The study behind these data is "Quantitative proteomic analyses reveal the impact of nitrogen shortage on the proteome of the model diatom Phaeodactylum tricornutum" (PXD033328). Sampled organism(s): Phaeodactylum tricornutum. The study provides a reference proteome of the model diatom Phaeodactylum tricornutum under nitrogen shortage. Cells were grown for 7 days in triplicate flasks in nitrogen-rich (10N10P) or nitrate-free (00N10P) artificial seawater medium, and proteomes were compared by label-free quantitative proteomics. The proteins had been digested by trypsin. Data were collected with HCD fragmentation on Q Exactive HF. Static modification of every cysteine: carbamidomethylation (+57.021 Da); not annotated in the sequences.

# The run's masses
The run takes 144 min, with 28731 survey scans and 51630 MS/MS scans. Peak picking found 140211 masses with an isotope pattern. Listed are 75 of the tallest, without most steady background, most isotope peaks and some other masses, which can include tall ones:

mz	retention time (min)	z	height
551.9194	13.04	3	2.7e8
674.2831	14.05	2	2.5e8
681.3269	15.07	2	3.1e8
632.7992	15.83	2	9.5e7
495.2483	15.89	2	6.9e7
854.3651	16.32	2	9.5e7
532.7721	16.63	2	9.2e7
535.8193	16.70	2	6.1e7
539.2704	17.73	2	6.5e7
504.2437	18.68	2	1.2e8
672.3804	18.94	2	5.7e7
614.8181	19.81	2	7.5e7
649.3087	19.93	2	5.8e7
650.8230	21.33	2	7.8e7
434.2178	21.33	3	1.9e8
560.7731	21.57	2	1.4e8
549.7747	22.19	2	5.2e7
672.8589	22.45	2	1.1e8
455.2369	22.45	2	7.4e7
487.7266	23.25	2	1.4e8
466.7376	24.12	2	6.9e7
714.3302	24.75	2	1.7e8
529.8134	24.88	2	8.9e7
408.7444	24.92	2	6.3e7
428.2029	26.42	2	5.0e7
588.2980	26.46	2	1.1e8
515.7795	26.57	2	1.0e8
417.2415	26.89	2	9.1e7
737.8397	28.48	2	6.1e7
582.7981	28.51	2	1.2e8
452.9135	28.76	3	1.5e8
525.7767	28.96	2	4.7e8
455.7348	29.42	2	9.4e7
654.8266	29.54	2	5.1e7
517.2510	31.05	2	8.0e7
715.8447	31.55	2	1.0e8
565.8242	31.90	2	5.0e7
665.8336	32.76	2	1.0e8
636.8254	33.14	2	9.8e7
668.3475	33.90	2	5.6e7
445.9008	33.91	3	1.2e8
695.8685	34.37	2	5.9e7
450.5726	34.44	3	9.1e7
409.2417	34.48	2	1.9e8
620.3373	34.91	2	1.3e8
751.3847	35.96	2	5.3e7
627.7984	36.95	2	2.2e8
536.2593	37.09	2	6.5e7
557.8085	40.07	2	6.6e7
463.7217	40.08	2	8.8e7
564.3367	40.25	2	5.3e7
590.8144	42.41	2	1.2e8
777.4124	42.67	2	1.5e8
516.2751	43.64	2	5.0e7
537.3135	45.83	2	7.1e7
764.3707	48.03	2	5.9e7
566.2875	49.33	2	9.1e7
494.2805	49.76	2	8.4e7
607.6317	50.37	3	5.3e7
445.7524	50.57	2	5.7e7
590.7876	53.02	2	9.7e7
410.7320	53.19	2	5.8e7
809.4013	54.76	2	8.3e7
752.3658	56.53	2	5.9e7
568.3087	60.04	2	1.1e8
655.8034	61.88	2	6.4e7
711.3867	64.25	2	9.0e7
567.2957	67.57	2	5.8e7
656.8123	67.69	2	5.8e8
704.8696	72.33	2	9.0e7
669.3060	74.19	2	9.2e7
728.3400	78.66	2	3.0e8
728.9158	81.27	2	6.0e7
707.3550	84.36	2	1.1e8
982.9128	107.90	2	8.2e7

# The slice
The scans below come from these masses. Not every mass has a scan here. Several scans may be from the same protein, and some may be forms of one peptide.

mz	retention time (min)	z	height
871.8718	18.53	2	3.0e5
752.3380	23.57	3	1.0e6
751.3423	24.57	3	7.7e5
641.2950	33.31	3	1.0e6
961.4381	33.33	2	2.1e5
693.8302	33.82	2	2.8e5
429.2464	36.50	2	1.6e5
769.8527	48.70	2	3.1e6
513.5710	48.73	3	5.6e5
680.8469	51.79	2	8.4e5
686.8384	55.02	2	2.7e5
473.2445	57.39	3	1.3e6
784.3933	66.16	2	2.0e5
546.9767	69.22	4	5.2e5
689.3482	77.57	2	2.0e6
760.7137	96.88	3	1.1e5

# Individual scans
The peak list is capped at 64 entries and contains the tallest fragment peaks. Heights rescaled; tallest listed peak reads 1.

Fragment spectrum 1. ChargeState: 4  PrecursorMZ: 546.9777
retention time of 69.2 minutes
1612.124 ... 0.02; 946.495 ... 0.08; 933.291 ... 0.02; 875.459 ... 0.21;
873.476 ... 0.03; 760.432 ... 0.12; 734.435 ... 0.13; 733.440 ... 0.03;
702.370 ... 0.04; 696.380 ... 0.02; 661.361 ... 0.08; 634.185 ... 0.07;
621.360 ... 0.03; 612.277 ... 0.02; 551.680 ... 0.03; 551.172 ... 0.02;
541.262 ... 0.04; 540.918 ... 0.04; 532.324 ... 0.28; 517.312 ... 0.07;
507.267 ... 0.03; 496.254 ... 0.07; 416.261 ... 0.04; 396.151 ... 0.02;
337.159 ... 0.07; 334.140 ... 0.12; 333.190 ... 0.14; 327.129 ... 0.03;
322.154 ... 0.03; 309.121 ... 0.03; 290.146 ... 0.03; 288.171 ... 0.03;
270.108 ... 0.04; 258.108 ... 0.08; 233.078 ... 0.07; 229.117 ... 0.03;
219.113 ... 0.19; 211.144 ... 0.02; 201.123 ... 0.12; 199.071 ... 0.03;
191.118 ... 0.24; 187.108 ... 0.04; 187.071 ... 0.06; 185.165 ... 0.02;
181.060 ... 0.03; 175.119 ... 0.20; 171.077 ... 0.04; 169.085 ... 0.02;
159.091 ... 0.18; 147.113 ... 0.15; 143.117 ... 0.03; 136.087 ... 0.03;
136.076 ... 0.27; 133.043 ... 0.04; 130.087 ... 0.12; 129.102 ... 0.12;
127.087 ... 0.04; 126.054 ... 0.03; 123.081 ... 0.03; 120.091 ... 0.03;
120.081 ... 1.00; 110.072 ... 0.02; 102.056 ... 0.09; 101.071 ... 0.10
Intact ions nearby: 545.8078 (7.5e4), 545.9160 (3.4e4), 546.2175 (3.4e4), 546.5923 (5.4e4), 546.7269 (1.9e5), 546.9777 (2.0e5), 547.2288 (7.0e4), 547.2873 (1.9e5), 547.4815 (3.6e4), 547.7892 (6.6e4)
Top candidate: not identified
Some peaks fit a peptide that may have been co-isolated: FADVEPFLR, 2+, precursor 547.29. Ions: y1 175.119, b2 219.113, b3 334.140, y4 532.324, y6 760.432, y7 875.459, y8 946.495

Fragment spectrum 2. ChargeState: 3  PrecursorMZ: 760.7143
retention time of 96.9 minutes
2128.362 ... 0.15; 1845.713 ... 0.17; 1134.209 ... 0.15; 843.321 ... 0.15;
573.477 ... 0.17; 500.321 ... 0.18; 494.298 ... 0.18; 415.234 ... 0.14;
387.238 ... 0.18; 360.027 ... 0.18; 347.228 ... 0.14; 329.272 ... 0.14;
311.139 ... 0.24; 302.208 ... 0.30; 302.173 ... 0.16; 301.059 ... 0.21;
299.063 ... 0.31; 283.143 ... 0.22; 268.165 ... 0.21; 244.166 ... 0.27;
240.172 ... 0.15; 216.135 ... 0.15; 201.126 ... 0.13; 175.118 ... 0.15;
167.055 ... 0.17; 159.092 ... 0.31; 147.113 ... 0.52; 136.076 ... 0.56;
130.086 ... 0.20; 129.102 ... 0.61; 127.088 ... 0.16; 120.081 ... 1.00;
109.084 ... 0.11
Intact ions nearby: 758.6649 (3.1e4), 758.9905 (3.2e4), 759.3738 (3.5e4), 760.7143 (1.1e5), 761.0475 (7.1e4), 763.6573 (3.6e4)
Top candidate: no reliable match

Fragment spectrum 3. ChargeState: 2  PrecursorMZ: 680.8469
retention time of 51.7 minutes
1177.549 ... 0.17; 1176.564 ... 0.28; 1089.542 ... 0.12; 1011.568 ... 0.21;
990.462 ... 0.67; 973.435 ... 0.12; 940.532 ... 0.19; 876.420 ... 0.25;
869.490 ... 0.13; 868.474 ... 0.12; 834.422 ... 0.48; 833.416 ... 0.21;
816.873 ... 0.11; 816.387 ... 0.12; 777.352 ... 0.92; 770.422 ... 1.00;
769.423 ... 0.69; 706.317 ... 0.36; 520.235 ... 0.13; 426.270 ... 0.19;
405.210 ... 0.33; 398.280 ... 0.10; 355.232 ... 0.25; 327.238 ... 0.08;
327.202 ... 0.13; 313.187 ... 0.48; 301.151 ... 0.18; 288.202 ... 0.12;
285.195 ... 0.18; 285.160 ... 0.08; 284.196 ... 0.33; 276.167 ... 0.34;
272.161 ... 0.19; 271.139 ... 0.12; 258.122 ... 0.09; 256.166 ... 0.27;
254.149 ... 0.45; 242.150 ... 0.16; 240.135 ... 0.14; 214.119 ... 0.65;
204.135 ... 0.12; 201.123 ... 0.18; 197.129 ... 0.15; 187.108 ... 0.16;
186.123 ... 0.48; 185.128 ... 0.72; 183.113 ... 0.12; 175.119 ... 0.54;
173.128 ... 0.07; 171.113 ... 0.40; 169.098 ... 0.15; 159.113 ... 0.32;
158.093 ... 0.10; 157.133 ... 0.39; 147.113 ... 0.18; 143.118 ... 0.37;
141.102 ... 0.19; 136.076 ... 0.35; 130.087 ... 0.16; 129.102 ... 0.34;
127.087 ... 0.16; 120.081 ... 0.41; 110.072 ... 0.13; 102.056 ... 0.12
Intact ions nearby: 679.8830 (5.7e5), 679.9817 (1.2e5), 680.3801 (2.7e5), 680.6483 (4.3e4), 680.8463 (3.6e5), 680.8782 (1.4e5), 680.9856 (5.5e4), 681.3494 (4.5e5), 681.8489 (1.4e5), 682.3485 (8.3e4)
Top candidate: LASVNVAWDETR (99%)
Peak labels:
- imm E, 102.056
- a2, 157.133
- y1-NH3, 158.093
- y1, 175.119
- b2, 185.128
- b3-H2O, 254.149
- b3, 272.161
- y2, 276.167
- internal SVN, 301.151
- internal VNV, 313.187
- y3, 405.210
- y4, 520.235
- y5, 706.317
- y6, 777.352
- y7, 876.420
- y8-NH3, 973.435
- y8, 990.462
- y9, 1089.542
- y10, 1176.564
Probable second peptide in the scan: AVIAAVPSVEM[Oxidation]VR, 2+, precursor 679.38. Ions: b2 171.113, b3 284.196, b4 355.232, b5 426.270, y7 833.416

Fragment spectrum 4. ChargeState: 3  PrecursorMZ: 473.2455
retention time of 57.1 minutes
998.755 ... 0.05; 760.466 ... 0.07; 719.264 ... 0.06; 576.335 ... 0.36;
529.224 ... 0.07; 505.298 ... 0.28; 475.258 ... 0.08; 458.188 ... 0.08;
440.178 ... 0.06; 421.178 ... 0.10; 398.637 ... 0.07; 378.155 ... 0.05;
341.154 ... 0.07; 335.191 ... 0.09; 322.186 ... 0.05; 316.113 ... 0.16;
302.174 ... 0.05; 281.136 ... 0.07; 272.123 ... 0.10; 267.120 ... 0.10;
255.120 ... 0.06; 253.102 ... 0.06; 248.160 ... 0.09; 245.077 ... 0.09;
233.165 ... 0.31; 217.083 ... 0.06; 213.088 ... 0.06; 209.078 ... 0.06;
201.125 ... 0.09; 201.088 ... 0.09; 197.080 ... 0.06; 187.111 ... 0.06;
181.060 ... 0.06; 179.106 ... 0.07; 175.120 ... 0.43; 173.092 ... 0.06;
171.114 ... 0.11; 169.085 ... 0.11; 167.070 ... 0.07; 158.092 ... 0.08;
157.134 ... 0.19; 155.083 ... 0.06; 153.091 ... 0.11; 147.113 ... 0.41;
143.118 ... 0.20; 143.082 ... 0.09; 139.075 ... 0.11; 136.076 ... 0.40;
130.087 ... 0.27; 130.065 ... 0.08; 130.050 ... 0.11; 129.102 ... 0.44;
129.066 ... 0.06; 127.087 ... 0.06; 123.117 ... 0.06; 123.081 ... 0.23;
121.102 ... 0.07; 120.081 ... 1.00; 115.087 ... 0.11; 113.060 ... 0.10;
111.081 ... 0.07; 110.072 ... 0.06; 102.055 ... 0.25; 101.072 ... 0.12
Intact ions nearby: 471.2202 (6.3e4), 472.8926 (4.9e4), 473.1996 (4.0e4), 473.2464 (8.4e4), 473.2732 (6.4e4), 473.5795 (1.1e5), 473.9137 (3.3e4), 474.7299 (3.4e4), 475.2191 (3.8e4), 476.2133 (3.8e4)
Top candidate: AADEAAEALAGLSTK (99%)
Peak labels:
- imm E, 102.055
- a2, 115.087
- y1-H2O, 129.102
- y1-NH3, 130.087
- b2, 143.082
- y1, 147.113
- y2, 248.160
- internal EAA, 272.123
- internal LST, 302.174
- internal ADE, 316.113
- y3, 335.191
- b5-H2O, 440.178
- b5, 458.188
- y5, 505.298
- b6, 529.224
- y6, 576.335

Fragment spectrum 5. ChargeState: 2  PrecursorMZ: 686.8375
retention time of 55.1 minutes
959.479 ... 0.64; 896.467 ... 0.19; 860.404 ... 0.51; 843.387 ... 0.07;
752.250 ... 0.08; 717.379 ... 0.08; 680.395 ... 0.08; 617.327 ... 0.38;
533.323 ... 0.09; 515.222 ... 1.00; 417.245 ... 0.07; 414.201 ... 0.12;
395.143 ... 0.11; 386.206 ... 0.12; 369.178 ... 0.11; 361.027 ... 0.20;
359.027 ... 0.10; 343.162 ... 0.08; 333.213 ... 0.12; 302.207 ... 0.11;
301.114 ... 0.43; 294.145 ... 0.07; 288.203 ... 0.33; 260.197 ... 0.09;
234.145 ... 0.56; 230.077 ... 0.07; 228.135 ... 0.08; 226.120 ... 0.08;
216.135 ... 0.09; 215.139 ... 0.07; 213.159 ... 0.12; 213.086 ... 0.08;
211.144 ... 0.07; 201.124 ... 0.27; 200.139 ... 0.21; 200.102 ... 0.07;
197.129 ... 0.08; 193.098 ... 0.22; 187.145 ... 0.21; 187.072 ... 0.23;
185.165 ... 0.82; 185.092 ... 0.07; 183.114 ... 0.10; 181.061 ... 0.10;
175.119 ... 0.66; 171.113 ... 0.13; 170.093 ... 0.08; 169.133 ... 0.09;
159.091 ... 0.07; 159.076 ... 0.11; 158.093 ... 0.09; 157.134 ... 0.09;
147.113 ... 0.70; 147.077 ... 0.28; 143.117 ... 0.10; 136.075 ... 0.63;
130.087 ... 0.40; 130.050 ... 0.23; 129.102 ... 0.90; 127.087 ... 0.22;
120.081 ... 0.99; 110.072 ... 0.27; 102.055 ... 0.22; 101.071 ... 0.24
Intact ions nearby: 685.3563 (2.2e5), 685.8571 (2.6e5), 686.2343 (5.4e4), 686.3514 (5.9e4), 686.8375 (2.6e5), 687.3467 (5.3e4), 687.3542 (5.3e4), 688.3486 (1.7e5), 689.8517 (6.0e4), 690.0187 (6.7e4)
Top candidate: ADNIVQDAEEIR (99%)
Peak labels:
- imm Q, 101.071
- imm E, 102.055
- y1-NH3, 158.093
- a2, 159.076
- y1, 175.119
- b2, 187.072
- y2, 288.203
- b3, 301.114
- internal DNI, 343.162
- a4, 386.206
- b4, 414.201
- y3, 417.245
- y5, 617.327
- y7-NH3, 843.387
- y7, 860.404
- y8, 959.479

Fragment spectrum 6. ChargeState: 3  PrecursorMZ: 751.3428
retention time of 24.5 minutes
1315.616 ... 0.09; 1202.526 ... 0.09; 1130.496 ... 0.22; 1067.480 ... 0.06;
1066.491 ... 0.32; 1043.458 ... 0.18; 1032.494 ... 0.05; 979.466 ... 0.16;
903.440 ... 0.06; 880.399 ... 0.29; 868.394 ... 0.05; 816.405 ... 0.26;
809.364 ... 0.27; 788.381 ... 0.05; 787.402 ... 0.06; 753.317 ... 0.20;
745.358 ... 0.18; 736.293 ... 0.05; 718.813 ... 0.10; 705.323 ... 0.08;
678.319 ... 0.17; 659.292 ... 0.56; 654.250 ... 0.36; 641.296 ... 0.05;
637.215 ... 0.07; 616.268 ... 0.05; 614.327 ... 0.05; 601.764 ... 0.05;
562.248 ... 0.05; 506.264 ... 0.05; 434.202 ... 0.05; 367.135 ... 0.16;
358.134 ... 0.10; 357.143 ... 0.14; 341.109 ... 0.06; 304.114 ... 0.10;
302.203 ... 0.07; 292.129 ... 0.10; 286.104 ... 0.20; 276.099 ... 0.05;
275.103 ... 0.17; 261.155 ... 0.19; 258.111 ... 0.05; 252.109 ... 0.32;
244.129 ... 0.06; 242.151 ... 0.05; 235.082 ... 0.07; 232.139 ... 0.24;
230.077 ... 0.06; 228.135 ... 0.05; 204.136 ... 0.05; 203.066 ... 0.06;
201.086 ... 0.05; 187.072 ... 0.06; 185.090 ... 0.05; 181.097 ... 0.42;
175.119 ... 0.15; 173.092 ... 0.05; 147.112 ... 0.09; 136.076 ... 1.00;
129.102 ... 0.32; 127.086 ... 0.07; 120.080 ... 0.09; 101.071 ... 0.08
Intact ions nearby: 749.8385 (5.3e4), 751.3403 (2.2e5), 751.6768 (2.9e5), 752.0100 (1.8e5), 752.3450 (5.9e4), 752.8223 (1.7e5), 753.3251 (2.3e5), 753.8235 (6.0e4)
Top candidate: YQGEM[Oxidation]QALLNGEDKPGEDGGK (90%)
Peak labels:
- imm Q, 101.071
- y1-H2O, 129.102
- imm Y, 136.076
- y1, 147.112
- y2, 204.136
- internal DGG, 230.077
- y3-NH3, 244.129
- y3, 261.155
- b2-NH3, 275.103
- b2, 292.129
- y6, 562.248
- y12²⁺, 601.764
- y7-H2O, 641.296
- y7, 659.292
- y8, 787.402
- b9-H2O, 1032.494
- y12, 1202.526
- y13, 1315.616

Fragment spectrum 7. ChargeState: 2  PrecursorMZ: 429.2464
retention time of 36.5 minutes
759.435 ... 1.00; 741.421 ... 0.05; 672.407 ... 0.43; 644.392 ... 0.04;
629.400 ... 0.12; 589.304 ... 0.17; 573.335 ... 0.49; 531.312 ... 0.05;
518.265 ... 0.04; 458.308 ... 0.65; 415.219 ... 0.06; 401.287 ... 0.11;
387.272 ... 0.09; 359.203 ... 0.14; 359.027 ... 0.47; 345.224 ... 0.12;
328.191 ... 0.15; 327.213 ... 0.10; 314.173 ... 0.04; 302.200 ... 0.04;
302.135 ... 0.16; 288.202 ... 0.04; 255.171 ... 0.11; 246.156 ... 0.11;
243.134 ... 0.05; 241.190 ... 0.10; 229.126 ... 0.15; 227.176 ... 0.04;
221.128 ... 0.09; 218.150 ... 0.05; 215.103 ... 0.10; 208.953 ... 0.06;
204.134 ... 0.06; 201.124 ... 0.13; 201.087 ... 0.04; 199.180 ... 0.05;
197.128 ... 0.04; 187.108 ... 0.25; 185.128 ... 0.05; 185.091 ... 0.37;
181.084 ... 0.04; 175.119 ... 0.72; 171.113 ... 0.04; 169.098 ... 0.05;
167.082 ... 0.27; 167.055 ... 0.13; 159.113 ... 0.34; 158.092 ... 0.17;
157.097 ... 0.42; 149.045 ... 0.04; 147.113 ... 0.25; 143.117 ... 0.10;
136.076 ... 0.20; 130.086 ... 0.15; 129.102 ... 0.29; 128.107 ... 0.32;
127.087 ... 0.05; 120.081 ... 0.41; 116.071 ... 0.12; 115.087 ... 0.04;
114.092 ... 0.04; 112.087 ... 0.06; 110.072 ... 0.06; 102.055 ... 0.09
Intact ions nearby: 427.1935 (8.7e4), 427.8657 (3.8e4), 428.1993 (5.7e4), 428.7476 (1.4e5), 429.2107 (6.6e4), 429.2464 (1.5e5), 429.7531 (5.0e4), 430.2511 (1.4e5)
Top candidate: GINDLAVR (85%); alternatively other (15%)
Peak labels:
- imm R-NH3, 112.087
- a2, 143.117
- y1-NH3, 158.092
- b2, 171.113
- y1, 175.119
- y3-H2O, 327.213
- y3, 345.224
- y4, 458.308
- y5, 573.335

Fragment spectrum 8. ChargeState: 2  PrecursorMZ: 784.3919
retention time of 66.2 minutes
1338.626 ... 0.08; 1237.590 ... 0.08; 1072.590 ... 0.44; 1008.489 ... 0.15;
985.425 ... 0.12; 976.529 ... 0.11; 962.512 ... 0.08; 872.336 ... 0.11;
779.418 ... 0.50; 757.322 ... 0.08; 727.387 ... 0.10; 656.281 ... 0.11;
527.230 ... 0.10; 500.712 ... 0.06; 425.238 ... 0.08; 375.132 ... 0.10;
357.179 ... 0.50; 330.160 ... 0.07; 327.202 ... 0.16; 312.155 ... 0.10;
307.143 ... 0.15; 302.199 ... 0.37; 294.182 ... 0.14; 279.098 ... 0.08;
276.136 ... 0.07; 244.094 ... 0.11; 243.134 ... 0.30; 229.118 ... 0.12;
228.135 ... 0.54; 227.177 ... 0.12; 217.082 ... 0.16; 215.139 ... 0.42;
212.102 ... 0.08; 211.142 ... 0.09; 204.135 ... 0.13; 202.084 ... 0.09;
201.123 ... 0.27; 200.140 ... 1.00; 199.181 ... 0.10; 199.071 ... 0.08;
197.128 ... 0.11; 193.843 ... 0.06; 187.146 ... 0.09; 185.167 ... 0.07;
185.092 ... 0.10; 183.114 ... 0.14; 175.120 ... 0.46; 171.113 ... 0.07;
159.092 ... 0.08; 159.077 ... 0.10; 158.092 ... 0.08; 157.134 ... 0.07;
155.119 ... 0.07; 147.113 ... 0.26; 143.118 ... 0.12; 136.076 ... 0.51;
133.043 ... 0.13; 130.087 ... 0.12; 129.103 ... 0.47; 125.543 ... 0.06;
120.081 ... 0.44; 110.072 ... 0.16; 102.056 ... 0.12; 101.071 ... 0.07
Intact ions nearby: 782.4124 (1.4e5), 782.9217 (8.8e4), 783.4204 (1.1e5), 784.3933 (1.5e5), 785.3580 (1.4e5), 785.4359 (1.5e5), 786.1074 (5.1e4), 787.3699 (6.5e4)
Top candidate: LENILIDTEGYCK (90%)
Peak labels:
- imm E, 102.056
- y1-H2O, 129.103
- y1-NH3, 130.087
- imm C(cam), 133.043
- imm Y, 136.076
- y1, 147.113
- a2, 215.139
- b2, 243.134
- y2, 307.143
- b3, 357.179
- y4, 527.230
- y5, 656.281
- y6, 757.322
- y7, 872.336
- y8, 985.425

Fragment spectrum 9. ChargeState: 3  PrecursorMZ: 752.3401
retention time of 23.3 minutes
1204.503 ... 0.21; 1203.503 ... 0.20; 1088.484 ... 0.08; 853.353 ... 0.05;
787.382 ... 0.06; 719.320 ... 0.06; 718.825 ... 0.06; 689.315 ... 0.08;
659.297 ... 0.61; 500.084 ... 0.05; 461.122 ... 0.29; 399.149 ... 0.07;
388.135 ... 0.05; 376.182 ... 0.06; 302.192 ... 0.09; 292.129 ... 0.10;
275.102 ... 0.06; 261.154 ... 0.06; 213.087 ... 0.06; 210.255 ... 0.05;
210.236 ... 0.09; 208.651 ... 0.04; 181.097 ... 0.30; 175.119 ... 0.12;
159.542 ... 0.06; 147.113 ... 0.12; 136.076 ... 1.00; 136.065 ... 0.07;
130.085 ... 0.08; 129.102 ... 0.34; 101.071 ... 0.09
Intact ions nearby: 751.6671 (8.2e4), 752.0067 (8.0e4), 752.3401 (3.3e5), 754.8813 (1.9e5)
Top candidate: YQGEM[Oxidation]QALLN[Deamidated]GEDKPGEDGGK isolated at M+2 (90%)
Peak labels:
- imm Q, 101.071
- y1-H2O, 129.102
- y1-NH3, 130.085
- imm Y, 136.076
- y1, 147.113
- y3, 261.154
- b2-NH3, 275.102
- b2, 292.129
- y4, 376.182
- internal PGED, 399.149
- y7, 659.297
- y8, 787.382
- y11, 1088.484
- y12, 1203.503
- y12 isotope, 1204.503

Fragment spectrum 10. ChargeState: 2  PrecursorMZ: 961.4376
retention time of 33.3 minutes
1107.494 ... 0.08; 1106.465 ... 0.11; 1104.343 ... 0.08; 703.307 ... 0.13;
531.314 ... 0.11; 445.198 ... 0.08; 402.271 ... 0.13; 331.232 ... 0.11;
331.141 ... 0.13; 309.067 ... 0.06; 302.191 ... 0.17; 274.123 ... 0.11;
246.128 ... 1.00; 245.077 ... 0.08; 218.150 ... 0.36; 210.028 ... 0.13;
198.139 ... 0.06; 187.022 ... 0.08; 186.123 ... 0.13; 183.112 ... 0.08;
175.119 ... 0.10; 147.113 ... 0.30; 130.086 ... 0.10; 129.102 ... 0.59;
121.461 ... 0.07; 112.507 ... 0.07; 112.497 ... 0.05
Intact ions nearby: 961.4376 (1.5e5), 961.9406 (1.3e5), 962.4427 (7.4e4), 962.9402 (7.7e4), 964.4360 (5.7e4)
Top candidate: CLGKDELSDEDEEALAK (99%)
Peak labels:
- y1-H2O, 129.102
- y1-NH3, 130.086
- y1, 147.113
- internal GK, 186.123
- y2, 218.150
- internal DE, 245.077
- a2, 246.128
- b2, 274.123
- b3, 331.141
- y3, 331.232
- y4, 402.271
- y5, 531.314
- b6, 703.307

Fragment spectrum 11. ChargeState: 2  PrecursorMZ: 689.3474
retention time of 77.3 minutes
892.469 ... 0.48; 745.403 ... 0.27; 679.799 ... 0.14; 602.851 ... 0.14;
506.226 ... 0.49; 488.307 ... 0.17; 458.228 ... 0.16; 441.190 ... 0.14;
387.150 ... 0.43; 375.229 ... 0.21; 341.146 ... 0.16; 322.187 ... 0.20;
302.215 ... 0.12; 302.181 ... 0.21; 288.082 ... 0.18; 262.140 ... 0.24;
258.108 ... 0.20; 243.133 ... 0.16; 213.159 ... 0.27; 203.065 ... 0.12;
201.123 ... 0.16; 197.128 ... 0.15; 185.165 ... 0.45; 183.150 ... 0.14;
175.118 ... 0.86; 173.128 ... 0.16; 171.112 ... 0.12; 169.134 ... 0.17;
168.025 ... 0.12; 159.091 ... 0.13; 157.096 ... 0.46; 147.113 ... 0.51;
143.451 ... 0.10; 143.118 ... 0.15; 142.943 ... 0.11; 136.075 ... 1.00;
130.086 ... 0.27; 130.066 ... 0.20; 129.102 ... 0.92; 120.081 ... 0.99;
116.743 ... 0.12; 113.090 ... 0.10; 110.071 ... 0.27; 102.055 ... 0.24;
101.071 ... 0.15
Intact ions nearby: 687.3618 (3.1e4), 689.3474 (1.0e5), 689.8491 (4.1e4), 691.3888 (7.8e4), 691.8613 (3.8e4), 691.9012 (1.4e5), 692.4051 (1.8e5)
Top candidate: VGDDVFGEALLDK (99%)
Peak labels:
- imm E, 102.055
- imm F, 120.081
- a2, 129.102
- y1-NH3, 130.086
- y1, 147.113
- b2, 157.096
- internal GEA, 258.108
- y2, 262.140
- internal GDD, 288.082
- y3, 375.229
- b4, 387.150
- y4, 488.307
- y7, 745.403
- y8, 892.469

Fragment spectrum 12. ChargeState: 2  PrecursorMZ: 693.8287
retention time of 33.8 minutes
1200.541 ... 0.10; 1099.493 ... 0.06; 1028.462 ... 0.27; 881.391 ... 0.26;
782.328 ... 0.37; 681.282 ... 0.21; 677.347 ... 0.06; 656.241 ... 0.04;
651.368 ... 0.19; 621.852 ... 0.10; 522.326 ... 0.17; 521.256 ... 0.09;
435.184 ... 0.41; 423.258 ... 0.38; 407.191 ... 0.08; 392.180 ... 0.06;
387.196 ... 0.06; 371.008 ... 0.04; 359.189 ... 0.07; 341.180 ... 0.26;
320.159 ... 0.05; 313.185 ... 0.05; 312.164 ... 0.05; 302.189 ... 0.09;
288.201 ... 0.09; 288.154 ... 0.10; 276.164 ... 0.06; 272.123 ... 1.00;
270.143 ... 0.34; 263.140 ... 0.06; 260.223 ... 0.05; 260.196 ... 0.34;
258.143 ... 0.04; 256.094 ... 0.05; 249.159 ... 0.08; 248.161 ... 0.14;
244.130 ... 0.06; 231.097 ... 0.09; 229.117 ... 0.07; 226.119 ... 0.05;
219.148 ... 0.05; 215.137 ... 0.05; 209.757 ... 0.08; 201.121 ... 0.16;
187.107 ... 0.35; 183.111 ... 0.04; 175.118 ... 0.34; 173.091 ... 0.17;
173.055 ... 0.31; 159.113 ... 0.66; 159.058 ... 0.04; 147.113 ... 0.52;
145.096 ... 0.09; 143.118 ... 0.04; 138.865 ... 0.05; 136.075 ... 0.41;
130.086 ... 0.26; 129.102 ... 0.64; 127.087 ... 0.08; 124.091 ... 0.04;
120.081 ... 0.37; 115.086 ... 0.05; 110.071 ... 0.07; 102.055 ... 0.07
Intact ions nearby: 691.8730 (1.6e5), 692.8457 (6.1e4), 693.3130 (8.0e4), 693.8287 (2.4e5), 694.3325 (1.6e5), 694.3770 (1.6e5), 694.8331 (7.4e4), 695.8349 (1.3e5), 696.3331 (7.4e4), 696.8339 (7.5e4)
Top candidate: SVTAFVTCGSETK (99%)
Peak labels:
- imm E, 102.055
- imm F, 120.081
- y1-H2O, 129.102
- y1-NH3, 130.086
- y1, 147.113
- a2, 159.113
- b2, 187.107
- y2, 248.161
- b3-H2O, 270.143
- b3, 288.154
- internal TAF, 320.159
- b4-H2O, 341.180
- b4, 359.189
- y5, 521.256
- y6, 681.282
- y7, 782.328
- y8, 881.391
- y9, 1028.462
- y10, 1099.493
- y11, 1200.541

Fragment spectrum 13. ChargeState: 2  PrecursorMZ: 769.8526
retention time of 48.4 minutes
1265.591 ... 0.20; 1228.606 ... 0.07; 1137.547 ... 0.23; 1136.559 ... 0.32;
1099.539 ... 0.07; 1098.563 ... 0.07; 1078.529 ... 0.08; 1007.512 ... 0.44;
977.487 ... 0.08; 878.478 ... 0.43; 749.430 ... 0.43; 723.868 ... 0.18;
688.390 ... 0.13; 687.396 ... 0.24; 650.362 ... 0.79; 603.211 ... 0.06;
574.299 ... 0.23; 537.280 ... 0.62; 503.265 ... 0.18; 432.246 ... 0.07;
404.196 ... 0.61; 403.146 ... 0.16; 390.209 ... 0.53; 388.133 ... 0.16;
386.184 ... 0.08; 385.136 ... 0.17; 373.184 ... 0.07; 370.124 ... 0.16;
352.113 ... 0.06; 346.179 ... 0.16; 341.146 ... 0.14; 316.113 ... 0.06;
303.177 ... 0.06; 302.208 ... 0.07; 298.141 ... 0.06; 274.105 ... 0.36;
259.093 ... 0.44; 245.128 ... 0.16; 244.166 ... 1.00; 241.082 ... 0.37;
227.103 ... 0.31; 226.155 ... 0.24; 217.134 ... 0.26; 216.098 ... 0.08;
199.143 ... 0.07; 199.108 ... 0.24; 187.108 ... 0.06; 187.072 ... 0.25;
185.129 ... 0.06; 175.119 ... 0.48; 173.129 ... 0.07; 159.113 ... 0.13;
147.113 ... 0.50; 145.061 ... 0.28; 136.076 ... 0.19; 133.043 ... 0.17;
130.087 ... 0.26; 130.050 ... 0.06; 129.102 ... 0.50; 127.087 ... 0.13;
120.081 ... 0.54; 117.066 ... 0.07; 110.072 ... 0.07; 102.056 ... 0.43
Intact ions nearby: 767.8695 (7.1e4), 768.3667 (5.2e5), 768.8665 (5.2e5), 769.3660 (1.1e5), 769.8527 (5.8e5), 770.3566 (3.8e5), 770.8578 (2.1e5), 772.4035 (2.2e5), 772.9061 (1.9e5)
Top candidate: SGEEEEEVLFSQR (99%)
Peak labels:
- imm E, 102.056
- a2, 117.066
- imm F, 120.081
- b2, 145.061
- y1, 175.119
- b3, 274.105
- y2, 303.177
- internal GEE, 316.113
- internal EEE-H2O, 370.124
- y3-NH3, 373.184
- b4-H2O, 385.136
- internal EEE, 388.133
- y3, 390.209
- b4, 403.146
- y4, 537.280
- y5, 650.362
- y6, 749.430
- y7, 878.478
- y8, 1007.512
- y9, 1136.559
- y10, 1265.591

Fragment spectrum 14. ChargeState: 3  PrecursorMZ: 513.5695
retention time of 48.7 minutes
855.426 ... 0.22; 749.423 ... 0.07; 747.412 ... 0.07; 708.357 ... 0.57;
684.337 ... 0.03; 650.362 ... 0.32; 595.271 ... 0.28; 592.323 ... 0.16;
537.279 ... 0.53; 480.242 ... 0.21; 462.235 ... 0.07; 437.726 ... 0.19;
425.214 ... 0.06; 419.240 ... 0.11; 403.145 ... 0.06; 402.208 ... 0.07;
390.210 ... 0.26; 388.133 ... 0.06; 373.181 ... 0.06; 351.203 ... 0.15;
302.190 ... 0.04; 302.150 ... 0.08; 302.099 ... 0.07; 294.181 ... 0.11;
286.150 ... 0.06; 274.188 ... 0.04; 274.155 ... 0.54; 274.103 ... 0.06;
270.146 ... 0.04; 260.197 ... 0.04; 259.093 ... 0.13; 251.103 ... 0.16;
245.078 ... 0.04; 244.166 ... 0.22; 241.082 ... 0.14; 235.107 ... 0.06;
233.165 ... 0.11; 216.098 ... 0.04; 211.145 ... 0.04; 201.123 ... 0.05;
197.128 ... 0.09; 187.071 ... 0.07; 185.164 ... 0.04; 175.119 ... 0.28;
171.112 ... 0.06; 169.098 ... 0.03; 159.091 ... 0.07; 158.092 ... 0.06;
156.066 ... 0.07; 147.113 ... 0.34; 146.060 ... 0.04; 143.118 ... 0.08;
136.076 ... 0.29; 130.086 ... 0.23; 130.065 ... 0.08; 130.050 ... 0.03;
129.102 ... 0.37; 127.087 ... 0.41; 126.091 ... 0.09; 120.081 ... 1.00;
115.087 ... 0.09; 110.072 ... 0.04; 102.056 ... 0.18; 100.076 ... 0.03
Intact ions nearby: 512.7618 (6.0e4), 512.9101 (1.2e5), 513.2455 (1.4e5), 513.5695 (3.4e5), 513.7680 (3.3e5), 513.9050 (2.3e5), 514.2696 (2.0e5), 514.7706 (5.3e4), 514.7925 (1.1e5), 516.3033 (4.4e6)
The same neutral mass as scan 13, at another charge and at about the same time. Shared peaks include scan 13's b3, b4, y1, y3, y4, y5 and y6.
Top candidate: SGEEEEEVLFSQR (99%)
Peak labels:
- imm E, 102.056
- imm F, 120.081
- y1-NH3, 158.092
- y1, 175.119
- b3, 274.103
- y2-NH3, 286.150
- y3-NH3, 373.181
- internal EEE, 388.133
- y3, 390.210
- b4, 403.145
- y4, 537.279
- y5, 650.362
- y6, 749.423

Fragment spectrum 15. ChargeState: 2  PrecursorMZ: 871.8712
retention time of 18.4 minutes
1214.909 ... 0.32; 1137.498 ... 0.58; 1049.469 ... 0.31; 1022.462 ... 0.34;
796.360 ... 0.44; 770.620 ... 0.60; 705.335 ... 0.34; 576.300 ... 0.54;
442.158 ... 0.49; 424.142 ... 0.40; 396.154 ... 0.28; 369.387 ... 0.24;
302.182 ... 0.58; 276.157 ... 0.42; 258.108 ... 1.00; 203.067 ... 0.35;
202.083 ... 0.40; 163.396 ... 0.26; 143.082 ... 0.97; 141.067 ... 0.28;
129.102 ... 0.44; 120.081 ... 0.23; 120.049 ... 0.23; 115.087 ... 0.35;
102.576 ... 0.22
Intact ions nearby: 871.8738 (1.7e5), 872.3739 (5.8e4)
Top candidate: DTEARM[Oxidation]GNM[Oxidation]EDSIGGK (60%); alternatively other (40%)
Peak labels:
- y1-H2O, 129.102
- y6, 576.300
- y7, 705.335

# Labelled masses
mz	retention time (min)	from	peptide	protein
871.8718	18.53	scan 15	DTEARM[Oxidation]GNM[Oxidation]EDSIGGK (uncertain)	Glucosidase 2 subunit beta (B5Y4U7), if the peptide is right
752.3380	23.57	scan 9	YQGEM[Oxidation]QALLN[Deamidated]GEDKPGEDGGK isolated at M+2	RanBD1 domain-containing protein (B7FP98)
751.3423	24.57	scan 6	YQGEM[Oxidation]QALLNGEDKPGEDGGK	RanBD1 domain-containing protein (B7FP98)
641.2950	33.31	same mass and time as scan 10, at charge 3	CLGKDELSDEDEEALAK	Ribokinase (B5Y5L0)
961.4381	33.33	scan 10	CLGKDELSDEDEEALAK	Ribokinase (B5Y5L0)
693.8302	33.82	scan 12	SVTAFVTCGSETK	Glucosidase 2 subunit beta (B5Y4U7)
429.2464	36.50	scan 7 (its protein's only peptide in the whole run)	GINDLAVR	Deoxyhypusine synthase (A0A8J9X7B6) (rests on one peptide)
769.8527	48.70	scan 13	SGEEEEEVLFSQR	RanBD1 domain-containing protein (B7FP98)
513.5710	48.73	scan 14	SGEEEEEVLFSQR	RanBD1 domain-containing protein (B7FP98)
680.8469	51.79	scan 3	LASVNVAWDETR	Ribokinase (B5Y5L0)
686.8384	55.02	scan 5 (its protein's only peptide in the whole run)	ADNIVQDAEEIR	AB hydrolase-1 domain-containing protein (B7G3E7) (rests on one peptide)
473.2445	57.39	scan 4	AADEAAEALAGLSTK	RanBD1 domain-containing protein (B7FP98)
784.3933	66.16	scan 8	LENILIDTEGYCK	Uncharacterized protein (B7G4C0)
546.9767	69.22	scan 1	unlabelled	-
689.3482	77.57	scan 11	VGDDVFGEALLDK	Ribokinase (B5Y5L0)
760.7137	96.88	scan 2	unlabelled	-

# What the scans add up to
- Scans 3, 10 and 11: 3 peptides of Ribokinase (PHATR_10546, B5Y5L0). These scans cover residues 66-90 and 204-220 of its 302 residues.
- Scans 4, 6, 9, 13 and 14: 3 peptides of RanBD1 domain-containing protein (PHATRDRAFT_42712, B7FP98). These scans cover residues 51-63 and 173-208 of its 219 residues.